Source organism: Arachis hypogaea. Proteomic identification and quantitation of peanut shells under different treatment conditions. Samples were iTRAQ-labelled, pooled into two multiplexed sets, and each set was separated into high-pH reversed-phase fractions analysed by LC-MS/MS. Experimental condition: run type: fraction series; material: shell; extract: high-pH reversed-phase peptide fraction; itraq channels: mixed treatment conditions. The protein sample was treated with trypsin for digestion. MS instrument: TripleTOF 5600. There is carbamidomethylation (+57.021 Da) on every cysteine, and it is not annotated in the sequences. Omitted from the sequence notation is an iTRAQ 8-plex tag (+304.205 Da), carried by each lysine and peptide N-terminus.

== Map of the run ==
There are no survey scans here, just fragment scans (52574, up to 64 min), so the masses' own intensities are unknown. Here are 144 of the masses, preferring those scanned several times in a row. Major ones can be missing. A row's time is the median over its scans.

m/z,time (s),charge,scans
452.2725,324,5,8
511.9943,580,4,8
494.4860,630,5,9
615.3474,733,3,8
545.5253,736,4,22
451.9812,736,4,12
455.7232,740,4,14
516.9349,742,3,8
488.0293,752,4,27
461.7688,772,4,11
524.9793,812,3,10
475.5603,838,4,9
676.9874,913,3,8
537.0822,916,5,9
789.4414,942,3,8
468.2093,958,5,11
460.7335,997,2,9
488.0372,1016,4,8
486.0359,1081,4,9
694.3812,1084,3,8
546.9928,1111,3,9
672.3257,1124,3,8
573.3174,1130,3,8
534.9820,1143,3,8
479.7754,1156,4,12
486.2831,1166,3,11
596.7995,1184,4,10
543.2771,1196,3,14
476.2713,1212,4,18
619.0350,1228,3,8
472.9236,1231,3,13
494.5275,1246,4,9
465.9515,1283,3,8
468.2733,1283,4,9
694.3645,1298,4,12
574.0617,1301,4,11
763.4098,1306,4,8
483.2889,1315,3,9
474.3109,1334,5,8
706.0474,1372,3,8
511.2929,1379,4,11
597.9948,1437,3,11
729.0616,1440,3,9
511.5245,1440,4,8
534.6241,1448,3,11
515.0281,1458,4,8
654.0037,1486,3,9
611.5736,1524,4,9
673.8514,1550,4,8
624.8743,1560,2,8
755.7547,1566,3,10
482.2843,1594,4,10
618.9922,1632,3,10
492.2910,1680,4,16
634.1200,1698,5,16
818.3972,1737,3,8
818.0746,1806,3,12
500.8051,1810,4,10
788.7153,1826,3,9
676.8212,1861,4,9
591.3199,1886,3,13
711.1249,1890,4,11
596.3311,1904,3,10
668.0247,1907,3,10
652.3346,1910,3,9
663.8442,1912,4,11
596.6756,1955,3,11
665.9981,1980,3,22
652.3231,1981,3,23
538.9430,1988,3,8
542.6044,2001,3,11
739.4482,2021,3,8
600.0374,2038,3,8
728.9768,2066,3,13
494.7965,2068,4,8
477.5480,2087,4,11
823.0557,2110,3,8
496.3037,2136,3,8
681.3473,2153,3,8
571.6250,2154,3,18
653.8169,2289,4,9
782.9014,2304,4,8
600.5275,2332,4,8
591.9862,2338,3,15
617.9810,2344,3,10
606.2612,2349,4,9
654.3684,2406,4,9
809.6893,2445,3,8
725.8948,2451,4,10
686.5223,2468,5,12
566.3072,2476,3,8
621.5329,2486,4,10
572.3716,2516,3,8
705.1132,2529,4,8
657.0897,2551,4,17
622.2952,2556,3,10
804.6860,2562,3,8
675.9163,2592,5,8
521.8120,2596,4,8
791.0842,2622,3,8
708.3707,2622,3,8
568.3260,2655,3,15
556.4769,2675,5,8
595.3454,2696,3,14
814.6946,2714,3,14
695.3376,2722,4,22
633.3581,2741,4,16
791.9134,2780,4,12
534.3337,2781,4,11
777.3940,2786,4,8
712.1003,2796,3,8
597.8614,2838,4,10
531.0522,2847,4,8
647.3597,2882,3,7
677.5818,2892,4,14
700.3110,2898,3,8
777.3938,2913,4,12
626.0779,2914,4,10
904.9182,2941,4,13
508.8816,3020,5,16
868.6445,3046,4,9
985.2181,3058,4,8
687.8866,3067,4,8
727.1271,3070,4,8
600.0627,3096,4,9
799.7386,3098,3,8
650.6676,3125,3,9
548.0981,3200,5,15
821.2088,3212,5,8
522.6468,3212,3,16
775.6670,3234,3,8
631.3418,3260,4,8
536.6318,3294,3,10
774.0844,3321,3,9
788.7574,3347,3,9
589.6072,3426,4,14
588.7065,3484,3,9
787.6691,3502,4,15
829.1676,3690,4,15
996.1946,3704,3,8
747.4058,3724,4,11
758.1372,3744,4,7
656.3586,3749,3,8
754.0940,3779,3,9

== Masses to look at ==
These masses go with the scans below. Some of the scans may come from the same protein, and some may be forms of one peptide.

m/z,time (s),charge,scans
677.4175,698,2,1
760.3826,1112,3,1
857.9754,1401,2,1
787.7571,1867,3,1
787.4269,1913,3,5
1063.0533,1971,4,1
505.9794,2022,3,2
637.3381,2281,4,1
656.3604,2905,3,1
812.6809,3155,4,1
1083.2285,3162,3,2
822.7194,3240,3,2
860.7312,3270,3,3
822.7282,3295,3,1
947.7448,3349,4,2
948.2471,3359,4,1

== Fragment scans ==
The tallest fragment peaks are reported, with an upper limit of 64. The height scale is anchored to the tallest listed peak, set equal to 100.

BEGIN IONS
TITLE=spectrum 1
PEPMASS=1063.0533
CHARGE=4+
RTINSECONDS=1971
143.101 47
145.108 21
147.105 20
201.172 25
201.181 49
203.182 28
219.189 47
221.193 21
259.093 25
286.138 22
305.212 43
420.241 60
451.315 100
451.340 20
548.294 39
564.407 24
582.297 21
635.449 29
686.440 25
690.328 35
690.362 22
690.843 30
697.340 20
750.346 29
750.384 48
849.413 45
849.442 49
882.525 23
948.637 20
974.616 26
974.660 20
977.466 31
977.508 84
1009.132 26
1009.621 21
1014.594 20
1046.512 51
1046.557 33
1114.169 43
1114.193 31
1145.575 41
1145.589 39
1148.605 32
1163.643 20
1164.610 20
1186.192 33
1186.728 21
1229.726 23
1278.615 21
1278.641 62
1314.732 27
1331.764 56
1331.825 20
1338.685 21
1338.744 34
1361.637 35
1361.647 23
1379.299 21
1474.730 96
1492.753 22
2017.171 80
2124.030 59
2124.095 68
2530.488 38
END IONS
Explained peaks:
451.315  y1
1474.730  b11-H2O
2017.171  y13
420.241  b1
1331.764  y9
1046.512  b7-H2O
849.413  b5
305.212  cleaved tag
1114.169  y15²⁺
1145.575  b8-H2O
548.294  b2
1186.192  y17²⁺
977.466  b6
750.346  b4
635.449  y3
1314.732  y9-NH3
564.407  y2
1229.726  y18²⁺
1361.647  b10-H2O
882.525  y10²⁺
1492.753  b11
1278.615  b9
1379.299  y21²⁺
Leading candidate: DQSDVQSVDTIEVASGSPLPGVKPQQLDDAIK (99%)
From: Peptidase M50 domain-containing protein (Ahy_A07g031965, A0A445C5N7)

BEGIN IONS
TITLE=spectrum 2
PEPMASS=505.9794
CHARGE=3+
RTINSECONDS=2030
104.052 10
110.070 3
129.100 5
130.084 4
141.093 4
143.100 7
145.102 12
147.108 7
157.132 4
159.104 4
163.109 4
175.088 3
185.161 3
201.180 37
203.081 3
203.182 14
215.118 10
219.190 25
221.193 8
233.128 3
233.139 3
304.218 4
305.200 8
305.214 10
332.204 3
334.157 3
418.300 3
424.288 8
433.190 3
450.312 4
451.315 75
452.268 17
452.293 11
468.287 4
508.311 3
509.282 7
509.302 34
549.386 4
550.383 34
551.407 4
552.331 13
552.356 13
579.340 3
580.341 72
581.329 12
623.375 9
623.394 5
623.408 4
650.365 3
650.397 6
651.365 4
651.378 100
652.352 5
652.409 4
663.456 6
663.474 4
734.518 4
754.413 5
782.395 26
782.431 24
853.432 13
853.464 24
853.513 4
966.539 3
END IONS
Explained peaks:
651.378  b4
451.315  y1
580.341  b3
550.383  y2
509.302  b2
782.431  b5
853.464  b6
305.214  cleaved tag
104.052  Imm-M
424.288  a1
663.474  y3
734.518  y4
966.539  b7
Leading candidate: FGAAMALVK (99%)
From: Glycolipid transfer protein domain-containing protein (Ahy_A09g043365, A0A445BI27)

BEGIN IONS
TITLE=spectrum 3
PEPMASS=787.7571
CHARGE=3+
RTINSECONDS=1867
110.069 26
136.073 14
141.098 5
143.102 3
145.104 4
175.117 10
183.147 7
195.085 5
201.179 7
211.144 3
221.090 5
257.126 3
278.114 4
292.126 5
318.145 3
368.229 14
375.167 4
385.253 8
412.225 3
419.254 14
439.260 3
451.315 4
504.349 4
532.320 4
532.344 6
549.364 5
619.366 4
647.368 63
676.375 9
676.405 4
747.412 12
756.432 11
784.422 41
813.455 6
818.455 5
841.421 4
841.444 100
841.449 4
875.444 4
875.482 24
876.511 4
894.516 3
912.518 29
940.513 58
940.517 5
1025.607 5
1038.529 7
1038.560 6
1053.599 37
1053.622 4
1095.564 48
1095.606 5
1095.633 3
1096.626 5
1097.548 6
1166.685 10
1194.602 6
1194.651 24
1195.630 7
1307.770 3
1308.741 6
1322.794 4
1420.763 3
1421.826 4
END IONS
Explained peaks:
647.368  b3
1095.564  y11
784.422  b4
1053.599  b7
912.518  a6
110.069  Imm-H
875.482  y9
419.254  b1
368.229  y3-NH3
136.073  Imm-Y
747.412  y7
756.432  a4
1166.685  b8
175.117  y1
676.375  y6
385.253  y3
1038.529  y10
813.455  a5
532.344  b2
1025.607  a7
940.517  b6
818.455  y8
221.090  internal-GY
841.449  b5
504.349  a2
278.114  internal-GYG
1322.794  b10
619.366  y5
211.144  internal-PI
412.225  b5-H2O²⁺
439.260  y4-NH3
257.126  internal-GAAG
Leading candidate: NLDHGVLLVGYGAAGYAPIR as its M+1 isotope (90%)
From: Cysteine proteinase (Ahy_B06g079858, A0A444YGD5)

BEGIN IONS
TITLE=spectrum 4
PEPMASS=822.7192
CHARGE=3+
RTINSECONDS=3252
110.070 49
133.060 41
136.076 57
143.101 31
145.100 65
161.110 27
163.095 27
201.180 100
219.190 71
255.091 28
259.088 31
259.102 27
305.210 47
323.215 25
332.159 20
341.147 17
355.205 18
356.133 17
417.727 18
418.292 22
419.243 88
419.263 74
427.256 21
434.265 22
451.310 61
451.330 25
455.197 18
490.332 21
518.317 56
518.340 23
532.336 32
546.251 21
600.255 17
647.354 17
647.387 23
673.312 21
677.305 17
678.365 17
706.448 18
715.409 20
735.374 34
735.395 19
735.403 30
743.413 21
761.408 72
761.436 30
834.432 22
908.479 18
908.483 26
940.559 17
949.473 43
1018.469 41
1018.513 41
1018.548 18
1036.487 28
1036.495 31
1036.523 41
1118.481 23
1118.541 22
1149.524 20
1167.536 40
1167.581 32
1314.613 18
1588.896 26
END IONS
Explained peaks:
419.263  b1
518.317  b2
305.210  cleaved tag
949.473  b6
133.060  y1
1018.513  b7-H2O
1167.536  b8
735.374  b4
1036.495  b7
834.432  b5
490.332  a2
1149.524  b8-H2O
678.365  b3
Leading candidate: NVCGVDSMVSSVVATTFTSSN (90%)
From: Cysteine proteinase (Ahy_B06g079858, A0A444YGD5)

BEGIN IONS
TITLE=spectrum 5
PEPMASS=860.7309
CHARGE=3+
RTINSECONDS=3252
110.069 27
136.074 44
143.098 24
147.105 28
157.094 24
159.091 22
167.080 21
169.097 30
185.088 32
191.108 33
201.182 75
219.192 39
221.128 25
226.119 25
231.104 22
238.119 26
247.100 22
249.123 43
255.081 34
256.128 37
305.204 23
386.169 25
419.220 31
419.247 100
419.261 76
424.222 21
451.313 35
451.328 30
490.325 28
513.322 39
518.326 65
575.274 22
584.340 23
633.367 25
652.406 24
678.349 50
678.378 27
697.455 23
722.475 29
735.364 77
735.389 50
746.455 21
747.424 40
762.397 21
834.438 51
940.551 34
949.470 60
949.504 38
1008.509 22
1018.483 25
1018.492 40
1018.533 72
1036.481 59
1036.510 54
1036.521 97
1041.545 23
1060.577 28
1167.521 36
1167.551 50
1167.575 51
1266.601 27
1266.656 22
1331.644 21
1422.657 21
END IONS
Compared with scan 4, this peptide measures about 114.04 Da heavier. Recurring here: that scan's b1, b2, b3, b4, b5, b6, b7 and b8. Shifted by that mass: scan 4's y1 to 247.100 (y2 here).
Explained peaks:
735.364  b4
419.261  b1
518.326  b2
949.470  b6
1036.510  b7
834.438  b5
678.349  b3
1167.551  b8
1018.492  b7-H2O
490.325  a2
1266.601  b9
247.100  y2
1008.509  a7
1422.657  b11-H2O
Leading candidate: NVCGVDSMVSSVVATTFTSSNN (90%)
From: Cysteine proteinase (Ahy_B06g079858, A0A444YGD5)

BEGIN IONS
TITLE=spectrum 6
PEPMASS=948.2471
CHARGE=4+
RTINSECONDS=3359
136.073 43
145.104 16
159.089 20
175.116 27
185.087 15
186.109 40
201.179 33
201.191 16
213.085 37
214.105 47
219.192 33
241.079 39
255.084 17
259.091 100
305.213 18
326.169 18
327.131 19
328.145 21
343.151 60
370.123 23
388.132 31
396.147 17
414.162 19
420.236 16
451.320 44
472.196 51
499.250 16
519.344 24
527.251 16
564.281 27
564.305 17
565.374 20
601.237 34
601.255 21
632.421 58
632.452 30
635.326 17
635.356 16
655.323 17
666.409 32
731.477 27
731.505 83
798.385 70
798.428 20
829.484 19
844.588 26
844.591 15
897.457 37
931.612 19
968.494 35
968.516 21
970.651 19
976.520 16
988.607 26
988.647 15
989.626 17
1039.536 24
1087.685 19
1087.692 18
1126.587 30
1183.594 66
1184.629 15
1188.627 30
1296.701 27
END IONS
Explained peaks:
731.505  b4
632.421  b3
451.320  y1
666.409  y3
1188.627  y7
844.588  b5
519.344  b2
829.484  y4
931.612  b6
305.213  cleaved tag
1087.692  b8
988.647  b7
Leading candidate: TLLVLSGVTSLETLQSPN(deam)NSIQPDFYTNK as its M+1 isotope (30%); or TLLVLSGVTSLETLQSPN(deam)N(deam)SIQPDFYTNK (15%); or TLLVLSGVTSLETLQ(deam)SPNNSIQPDFYTNK as its M+1 isotope (10%); or TLLVLSGVTSLETLQ(deam)SPNN(deam)SIQPDFYTNK (5%)
From: phosphoglycolate phosphatase (Ahy_B04g073612, A0A444ZQV2), if the peptide is right

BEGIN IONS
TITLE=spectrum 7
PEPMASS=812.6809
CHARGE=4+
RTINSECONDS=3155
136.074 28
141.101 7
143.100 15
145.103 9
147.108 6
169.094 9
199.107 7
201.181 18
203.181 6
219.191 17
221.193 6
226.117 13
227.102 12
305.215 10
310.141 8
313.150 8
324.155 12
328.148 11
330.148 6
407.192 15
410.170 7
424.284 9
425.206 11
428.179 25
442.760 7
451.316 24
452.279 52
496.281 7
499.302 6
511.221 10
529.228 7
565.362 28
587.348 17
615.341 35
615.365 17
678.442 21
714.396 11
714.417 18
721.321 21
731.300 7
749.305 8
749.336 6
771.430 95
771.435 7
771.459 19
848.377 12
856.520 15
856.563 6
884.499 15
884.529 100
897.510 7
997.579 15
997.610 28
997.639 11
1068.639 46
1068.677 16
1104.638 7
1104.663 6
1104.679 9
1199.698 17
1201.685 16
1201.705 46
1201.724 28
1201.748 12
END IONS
Explained peaks:
884.529  b5
452.279  b1
1068.639  b7
1201.705  y8
615.341  b2
565.362  y2
997.610  b6
136.074  Imm-Y
428.179  internal-PAGSD
451.316  y1
678.442  y3
714.417  b3
1199.698  b8
587.348  a2
856.520  a5
226.117  internal-PAG
227.102  internal-PE
324.155  internal-PPE
328.148  internal-PET
425.206  internal-PPET
305.215  cleaved tag
424.284  a1
310.141  internal-PET-H2O
313.150  internal-PAGS
199.107  internal-PE-CO
771.435  b4
529.228  internal-PAGSDT
1104.663  y7
Leading candidate: FYVGLLAMPAGSDTGYVPPETVLNK (99%)
From: Acidic endochitinase (Ahy_A02g009836, A0A445EI68)

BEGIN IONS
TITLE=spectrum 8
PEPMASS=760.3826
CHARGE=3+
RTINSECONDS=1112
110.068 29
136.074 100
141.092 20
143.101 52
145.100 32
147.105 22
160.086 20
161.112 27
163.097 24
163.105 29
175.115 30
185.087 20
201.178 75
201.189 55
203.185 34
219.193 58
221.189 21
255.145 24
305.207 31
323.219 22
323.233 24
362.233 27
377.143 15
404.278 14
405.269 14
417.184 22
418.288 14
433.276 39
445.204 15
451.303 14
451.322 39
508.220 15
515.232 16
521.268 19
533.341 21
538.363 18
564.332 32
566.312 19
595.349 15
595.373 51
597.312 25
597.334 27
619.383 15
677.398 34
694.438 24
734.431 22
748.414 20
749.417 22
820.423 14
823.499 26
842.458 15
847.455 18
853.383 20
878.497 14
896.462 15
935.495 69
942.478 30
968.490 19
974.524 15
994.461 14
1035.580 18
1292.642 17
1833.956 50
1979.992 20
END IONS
Explained peaks:
136.074  Imm-Y
935.495  b8
595.373  y3
433.276  b2
451.322  y1
677.398  b4
362.233  b1
823.499  y5
694.438  y4
734.431  b5
405.269  a2
Leading candidate: GAMLGSGGVSDGYEVGSK (99%)
From: non-specific serine/threonine protein kinase (Ahy_B10g100373, A0A444WWB9)

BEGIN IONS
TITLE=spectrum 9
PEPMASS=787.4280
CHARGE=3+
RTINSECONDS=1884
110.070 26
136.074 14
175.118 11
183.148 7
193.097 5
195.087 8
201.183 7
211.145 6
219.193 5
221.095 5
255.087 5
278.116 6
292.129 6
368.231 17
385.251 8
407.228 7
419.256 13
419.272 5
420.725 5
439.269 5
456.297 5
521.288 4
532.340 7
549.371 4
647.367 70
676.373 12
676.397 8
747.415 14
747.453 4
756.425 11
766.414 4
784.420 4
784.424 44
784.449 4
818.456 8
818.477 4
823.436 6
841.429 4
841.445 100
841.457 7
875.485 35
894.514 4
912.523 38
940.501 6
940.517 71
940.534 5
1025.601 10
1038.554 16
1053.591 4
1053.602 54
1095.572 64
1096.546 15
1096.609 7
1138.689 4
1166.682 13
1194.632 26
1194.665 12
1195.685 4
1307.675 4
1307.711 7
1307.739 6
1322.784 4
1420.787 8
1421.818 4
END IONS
Explained peaks:
841.445  b5
940.517  b6
647.367  b3
1095.572  y11
1053.602  b7
784.424  b4
912.523  a6
875.485  y9
1194.632  y12
110.070  Imm-H
368.231  y3-NH3
1038.554  y10
747.415  y7
136.074  Imm-Y
1166.682  b8
419.256  b1
676.373  y6
175.118  y1
1025.601  a7
195.087  internal-HG
818.456  y8
385.251  y3
1420.787  y14
532.340  b2
1307.711  y13
183.148  internal-PI-CO
278.116  internal-GYG
211.145  internal-PI
823.436  b5-H2O
292.129  internal-YGA
439.269  y4-NH3
456.297  y4
1138.689  a8
1322.784  b10
766.414  b4-H2O
Leading candidate: NLDHGVLLVGYGAAGYAPIR (99%)
From: Cysteine proteinase (Ahy_B06g079858, A0A444YGD5)

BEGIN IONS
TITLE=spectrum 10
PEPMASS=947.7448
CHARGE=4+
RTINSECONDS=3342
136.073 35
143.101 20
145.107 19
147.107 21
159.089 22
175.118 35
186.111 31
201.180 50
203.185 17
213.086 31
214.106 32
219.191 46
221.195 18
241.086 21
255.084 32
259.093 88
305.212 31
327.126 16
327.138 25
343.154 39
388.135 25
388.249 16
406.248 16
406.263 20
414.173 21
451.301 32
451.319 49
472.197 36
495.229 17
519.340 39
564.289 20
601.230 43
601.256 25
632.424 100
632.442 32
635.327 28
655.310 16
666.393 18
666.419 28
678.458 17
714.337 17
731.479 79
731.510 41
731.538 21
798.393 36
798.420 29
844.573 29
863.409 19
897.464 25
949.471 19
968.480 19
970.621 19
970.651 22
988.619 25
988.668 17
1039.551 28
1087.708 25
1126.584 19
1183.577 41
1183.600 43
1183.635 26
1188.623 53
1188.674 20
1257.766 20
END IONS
Explained peaks:
632.424  b3
1188.623  y7
451.319  y1
731.510  b4
519.340  b2
136.073  Imm-Y
305.212  cleaved tag
844.573  b5
666.419  y3
988.619  b7
1087.708  b8
406.263  b1
1257.766  b10-H2O
970.621  b7-H2O
Leading candidate: TLLVLSGVTSLETLQSPNNSIQPDFYTNK (90%)
From: phosphoglycolate phosphatase (Ahy_B04g073612, A0A444ZQV2)

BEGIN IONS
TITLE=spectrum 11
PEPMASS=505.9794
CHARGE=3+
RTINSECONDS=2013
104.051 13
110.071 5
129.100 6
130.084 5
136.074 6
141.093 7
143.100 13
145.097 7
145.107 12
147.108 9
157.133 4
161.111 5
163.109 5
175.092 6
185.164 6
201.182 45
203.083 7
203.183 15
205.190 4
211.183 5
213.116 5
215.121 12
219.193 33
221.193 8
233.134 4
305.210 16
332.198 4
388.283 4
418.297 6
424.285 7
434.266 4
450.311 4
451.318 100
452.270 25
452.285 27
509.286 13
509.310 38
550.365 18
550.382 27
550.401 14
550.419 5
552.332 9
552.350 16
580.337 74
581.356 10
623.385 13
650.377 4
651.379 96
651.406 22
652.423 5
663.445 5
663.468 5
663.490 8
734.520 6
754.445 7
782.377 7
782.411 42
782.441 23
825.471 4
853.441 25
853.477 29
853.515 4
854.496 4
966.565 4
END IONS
The same precursor as scan 2 and at about the same time. Recurring here: that scan's b2, b3, b4, y1, y2, y3 and y4.
Explained peaks:
451.318  y1
651.379  b4
580.337  b3
782.411  b5
509.310  b2
452.285  b1
550.382  y2
853.441  b6
552.350  a3
305.210  cleaved tag
104.051  Imm-M
623.385  a4
203.083  internal-AM
424.285  a1
734.520  y4
663.468  y3
Leading candidate: FGAAMALVK (99%)
From: Glycolipid transfer protein domain-containing protein (Ahy_A09g043365, A0A445BI27)

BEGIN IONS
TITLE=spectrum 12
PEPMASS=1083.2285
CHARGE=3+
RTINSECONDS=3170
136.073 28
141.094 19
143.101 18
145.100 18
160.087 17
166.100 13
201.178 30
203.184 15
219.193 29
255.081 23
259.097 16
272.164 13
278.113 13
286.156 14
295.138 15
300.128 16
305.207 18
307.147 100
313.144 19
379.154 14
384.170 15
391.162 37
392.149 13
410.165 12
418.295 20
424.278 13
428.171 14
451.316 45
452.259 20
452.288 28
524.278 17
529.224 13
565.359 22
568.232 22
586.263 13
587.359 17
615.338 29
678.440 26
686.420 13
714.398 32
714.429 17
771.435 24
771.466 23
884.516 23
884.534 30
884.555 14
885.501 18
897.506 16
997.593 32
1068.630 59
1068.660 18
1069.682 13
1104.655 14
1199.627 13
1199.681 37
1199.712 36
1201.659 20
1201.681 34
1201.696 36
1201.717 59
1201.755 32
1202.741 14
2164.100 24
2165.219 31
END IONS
The same neutral mass as scan 7, at another charge and at about the same time. Recurring here: scan 7's b6, b7, b8, y1, y2, y3, y7 and y8.
Explained peaks:
1068.630  b7
1201.717  y8
451.316  y1
1199.681  b8
997.593  b6
615.338  b2
452.288  b1
678.440  y3
771.435  b4
884.516  b5
565.359  y2
587.359  a2
1104.655  y7
424.278  a1
529.224  internal-PAGSDT
686.420  a3
Leading candidate: FYVGLLAMPAGSDTGYVPPETVLNK (99%)
From: Acidic endochitinase (Ahy_A02g009836, A0A445EI68)

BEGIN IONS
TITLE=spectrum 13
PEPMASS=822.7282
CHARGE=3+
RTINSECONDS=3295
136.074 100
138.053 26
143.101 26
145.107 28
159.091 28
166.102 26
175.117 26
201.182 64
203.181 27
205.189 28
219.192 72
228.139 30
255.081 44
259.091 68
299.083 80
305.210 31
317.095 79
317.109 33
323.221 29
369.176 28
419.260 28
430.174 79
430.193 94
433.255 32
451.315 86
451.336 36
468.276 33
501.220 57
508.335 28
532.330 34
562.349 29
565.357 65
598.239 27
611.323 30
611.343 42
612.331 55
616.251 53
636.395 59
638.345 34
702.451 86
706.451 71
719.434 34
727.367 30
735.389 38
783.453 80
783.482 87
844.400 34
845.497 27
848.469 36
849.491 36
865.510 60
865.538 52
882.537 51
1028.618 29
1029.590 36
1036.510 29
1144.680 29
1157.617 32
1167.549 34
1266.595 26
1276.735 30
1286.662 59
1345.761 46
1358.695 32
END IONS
Explained peaks:
735.389  b4
1167.549  b8
1036.510  b7
419.260  b1
1266.595  b9
Leading candidate: NVCGVDSMVSSVVATTFTSSN (45%)
From: Cysteine proteinase (Ahy_B06g079858, A0A444YGD5), if the peptide is right

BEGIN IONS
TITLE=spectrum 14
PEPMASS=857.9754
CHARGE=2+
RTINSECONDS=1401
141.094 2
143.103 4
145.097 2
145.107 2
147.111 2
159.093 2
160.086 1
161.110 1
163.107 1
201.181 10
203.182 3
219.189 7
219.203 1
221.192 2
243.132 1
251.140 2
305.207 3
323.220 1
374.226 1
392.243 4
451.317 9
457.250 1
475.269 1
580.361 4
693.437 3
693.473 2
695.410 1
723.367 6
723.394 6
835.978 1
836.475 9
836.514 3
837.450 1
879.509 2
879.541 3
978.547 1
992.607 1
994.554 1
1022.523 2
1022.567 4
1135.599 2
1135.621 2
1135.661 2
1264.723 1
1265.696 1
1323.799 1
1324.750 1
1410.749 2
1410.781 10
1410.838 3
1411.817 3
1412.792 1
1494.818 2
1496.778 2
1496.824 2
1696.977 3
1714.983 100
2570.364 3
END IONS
Explained peaks:
1714.983  precursor
451.317  y1
836.475  b5
723.394  b4
580.361  y2
392.243  b1
693.437  y3
159.093  Imm-W
1135.621  b7
879.509  y4
992.607  y5
Leading candidate: STTELWLEK (99%)
From: DUF7906 domain-containing protein (Ahy_A01g001087, A0A445EMB8)

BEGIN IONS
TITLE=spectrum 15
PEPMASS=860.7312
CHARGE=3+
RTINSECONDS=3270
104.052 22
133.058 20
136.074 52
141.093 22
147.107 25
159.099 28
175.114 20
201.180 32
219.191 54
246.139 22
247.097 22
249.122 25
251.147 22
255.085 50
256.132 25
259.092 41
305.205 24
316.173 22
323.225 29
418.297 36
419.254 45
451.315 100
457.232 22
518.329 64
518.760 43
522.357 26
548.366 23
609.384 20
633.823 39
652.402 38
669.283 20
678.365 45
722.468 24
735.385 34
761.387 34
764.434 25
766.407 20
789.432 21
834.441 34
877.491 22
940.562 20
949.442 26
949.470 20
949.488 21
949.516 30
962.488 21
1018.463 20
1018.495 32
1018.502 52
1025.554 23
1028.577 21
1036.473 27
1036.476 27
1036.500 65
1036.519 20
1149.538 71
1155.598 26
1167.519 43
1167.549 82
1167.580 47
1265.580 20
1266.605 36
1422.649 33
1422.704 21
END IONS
Same precursor as scan 5 and at about the same time. The peaks in common include scan 5's b1, b2, b3, b5, b6, b7, b8 and b9.
Explained peaks:
1167.549  b8
1149.538  b8-H2O
1036.500  b7
518.329  b2
678.365  b3
419.254  b1
1266.605  b9
735.385  b4
834.441  b5
1422.649  b11-H2O
1018.495  b7-H2O
104.052  Imm-M
949.470  b6
669.283  y6
Leading candidate: NVCGVDSMVSSVVATTFTSSNN (90%)
From: Cysteine proteinase (Ahy_B06g079858, A0A444YGD5)

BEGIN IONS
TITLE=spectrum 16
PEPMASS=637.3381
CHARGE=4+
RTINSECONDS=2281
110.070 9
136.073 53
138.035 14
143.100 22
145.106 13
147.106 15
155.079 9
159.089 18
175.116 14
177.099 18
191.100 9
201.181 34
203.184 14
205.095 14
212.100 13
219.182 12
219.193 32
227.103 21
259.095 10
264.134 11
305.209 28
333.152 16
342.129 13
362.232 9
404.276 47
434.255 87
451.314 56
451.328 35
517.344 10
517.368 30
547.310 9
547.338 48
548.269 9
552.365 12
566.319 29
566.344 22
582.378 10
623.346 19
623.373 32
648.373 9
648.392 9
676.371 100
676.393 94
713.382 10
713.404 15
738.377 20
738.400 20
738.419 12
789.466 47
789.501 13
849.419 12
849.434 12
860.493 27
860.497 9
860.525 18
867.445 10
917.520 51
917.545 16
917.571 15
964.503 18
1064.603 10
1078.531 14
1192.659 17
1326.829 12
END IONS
Explained peaks:
676.371  b3
434.255  b1
451.314  y1
136.073  Imm-Y
917.520  b6
547.338  b2
789.466  b4
623.373  y3
566.344  y2
227.103  internal-PE
738.400  y4
964.503  y6
1192.659  b8
1078.531  y8
342.129  internal-PED
849.419  y5-H2O
1064.603  b7
867.445  y5
860.497  b5
648.392  a3
Leading candidate: ELELAGFQYLGGPEDGDK (99%)
From: phosphoglycolate phosphatase (Ahy_B04g073612, A0A444ZQV2)

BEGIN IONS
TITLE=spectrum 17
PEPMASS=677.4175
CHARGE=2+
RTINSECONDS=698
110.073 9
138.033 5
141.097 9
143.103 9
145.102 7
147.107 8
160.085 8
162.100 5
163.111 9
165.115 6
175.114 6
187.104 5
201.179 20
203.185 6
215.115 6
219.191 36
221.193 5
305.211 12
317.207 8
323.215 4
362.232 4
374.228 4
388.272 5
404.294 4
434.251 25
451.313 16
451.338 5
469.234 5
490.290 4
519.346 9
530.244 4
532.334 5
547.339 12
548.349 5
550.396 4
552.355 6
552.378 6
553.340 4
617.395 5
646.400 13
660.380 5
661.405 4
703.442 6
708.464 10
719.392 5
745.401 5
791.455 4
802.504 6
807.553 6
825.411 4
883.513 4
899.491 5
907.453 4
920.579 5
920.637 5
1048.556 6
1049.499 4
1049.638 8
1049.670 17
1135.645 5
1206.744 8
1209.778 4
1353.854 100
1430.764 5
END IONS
Explained peaks:
1353.854  precursor
434.251  b1
451.313  y1
646.400  b3
547.339  b2
305.211  cleaved tag
708.464  y4
519.346  a2
802.504  b5
703.442  b4
552.355  y2
Leading candidate: ELVGVTK (99%)
From: allantoinase (Ahy_A10g051072, A0A445BBF5)

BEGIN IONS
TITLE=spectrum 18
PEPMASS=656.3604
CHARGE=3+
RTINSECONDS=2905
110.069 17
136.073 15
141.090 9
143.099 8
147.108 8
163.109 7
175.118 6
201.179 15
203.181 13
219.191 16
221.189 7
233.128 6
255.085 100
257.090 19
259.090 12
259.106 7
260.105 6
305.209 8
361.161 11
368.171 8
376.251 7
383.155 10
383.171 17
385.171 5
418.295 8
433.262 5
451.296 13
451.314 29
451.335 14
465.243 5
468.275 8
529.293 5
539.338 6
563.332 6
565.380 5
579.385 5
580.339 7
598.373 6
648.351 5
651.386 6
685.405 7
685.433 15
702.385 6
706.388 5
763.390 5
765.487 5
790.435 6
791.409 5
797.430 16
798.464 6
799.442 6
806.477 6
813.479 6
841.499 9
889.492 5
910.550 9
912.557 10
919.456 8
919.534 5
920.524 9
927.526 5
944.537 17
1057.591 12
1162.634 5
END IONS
Explained peaks: nothing assigned
Leading candidate: unknown

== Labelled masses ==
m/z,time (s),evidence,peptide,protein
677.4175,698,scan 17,ELVGVTK,allantoinase (A0A445BBF5)
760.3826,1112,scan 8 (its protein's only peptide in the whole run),GAMLGSGGVSDGYEVGSK,non-specific serine/threonine protein kinase (A0A444WWB9) (rests on one peptide)
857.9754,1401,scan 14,STTELWLEK,DUF7906 domain-containing protein (A0A445EMB8)
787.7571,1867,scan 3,NLDHGVLLVGYGAAGYAPIR as its M+1 isotope,Cysteine proteinase (A0A444YGD5)
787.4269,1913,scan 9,NLDHGVLLVGYGAAGYAPIR,Cysteine proteinase (A0A444YGD5)
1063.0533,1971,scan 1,DQSDVQSVDTIEVASGSPLPGVKPQQLDDAIK,Peptidase M50 domain-containing protein (A0A445C5N7)
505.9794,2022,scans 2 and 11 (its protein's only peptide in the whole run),FGAAMALVK,Glycolipid transfer protein domain-containing protein (A0A445BI27) (rests on one peptide)
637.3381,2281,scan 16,ELELAGFQYLGGPEDGDK,phosphoglycolate phosphatase (A0A444ZQV2)
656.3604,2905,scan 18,unlabelled,-
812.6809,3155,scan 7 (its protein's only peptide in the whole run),FYVGLLAMPAGSDTGYVPPETVLNK,Acidic endochitinase (A0A445EI68) (rests on one peptide)
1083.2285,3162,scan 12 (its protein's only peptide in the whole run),FYVGLLAMPAGSDTGYVPPETVLNK,Acidic endochitinase (A0A445EI68) (rests on one peptide)
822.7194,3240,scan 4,NVCGVDSMVSSVVATTFTSSN,Cysteine proteinase (A0A444YGD5)
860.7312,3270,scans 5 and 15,NVCGVDSMVSSVVATTFTSSNN,Cysteine proteinase (A0A444YGD5)
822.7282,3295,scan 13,NVCGVDSMVSSVVATTFTSSN (only a guess),"Cysteine proteinase (A0A444YGD5), if the peptide is right"
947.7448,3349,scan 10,TLLVLSGVTSLETLQSPNNSIQPDFYTNK,phosphoglycolate phosphatase (A0A444ZQV2)
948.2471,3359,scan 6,TLLVLSGVTSLETLQSPN(deam)NSIQPDFYTNK as its M+1 isotope (only a guess),"phosphoglycolate phosphatase (A0A444ZQV2), if the peptide is right"

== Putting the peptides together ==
- Scans 3, 4, 5, 9 and 15: 3 peptides of Cysteine proteinase (Ahy_B06g079858, A0A444YGD5). These scans cover residues 290-309 and 339-360 of its 360 residues. Scan 13 may belong here too.
- Scans 10 and 16: 2 peptides of phosphoglycolate phosphatase (Ahy_B04g073612, A0A444ZQV2). These scans cover residues 183-200 and 328-356 of its 368 residues. Scan 6 may belong here too.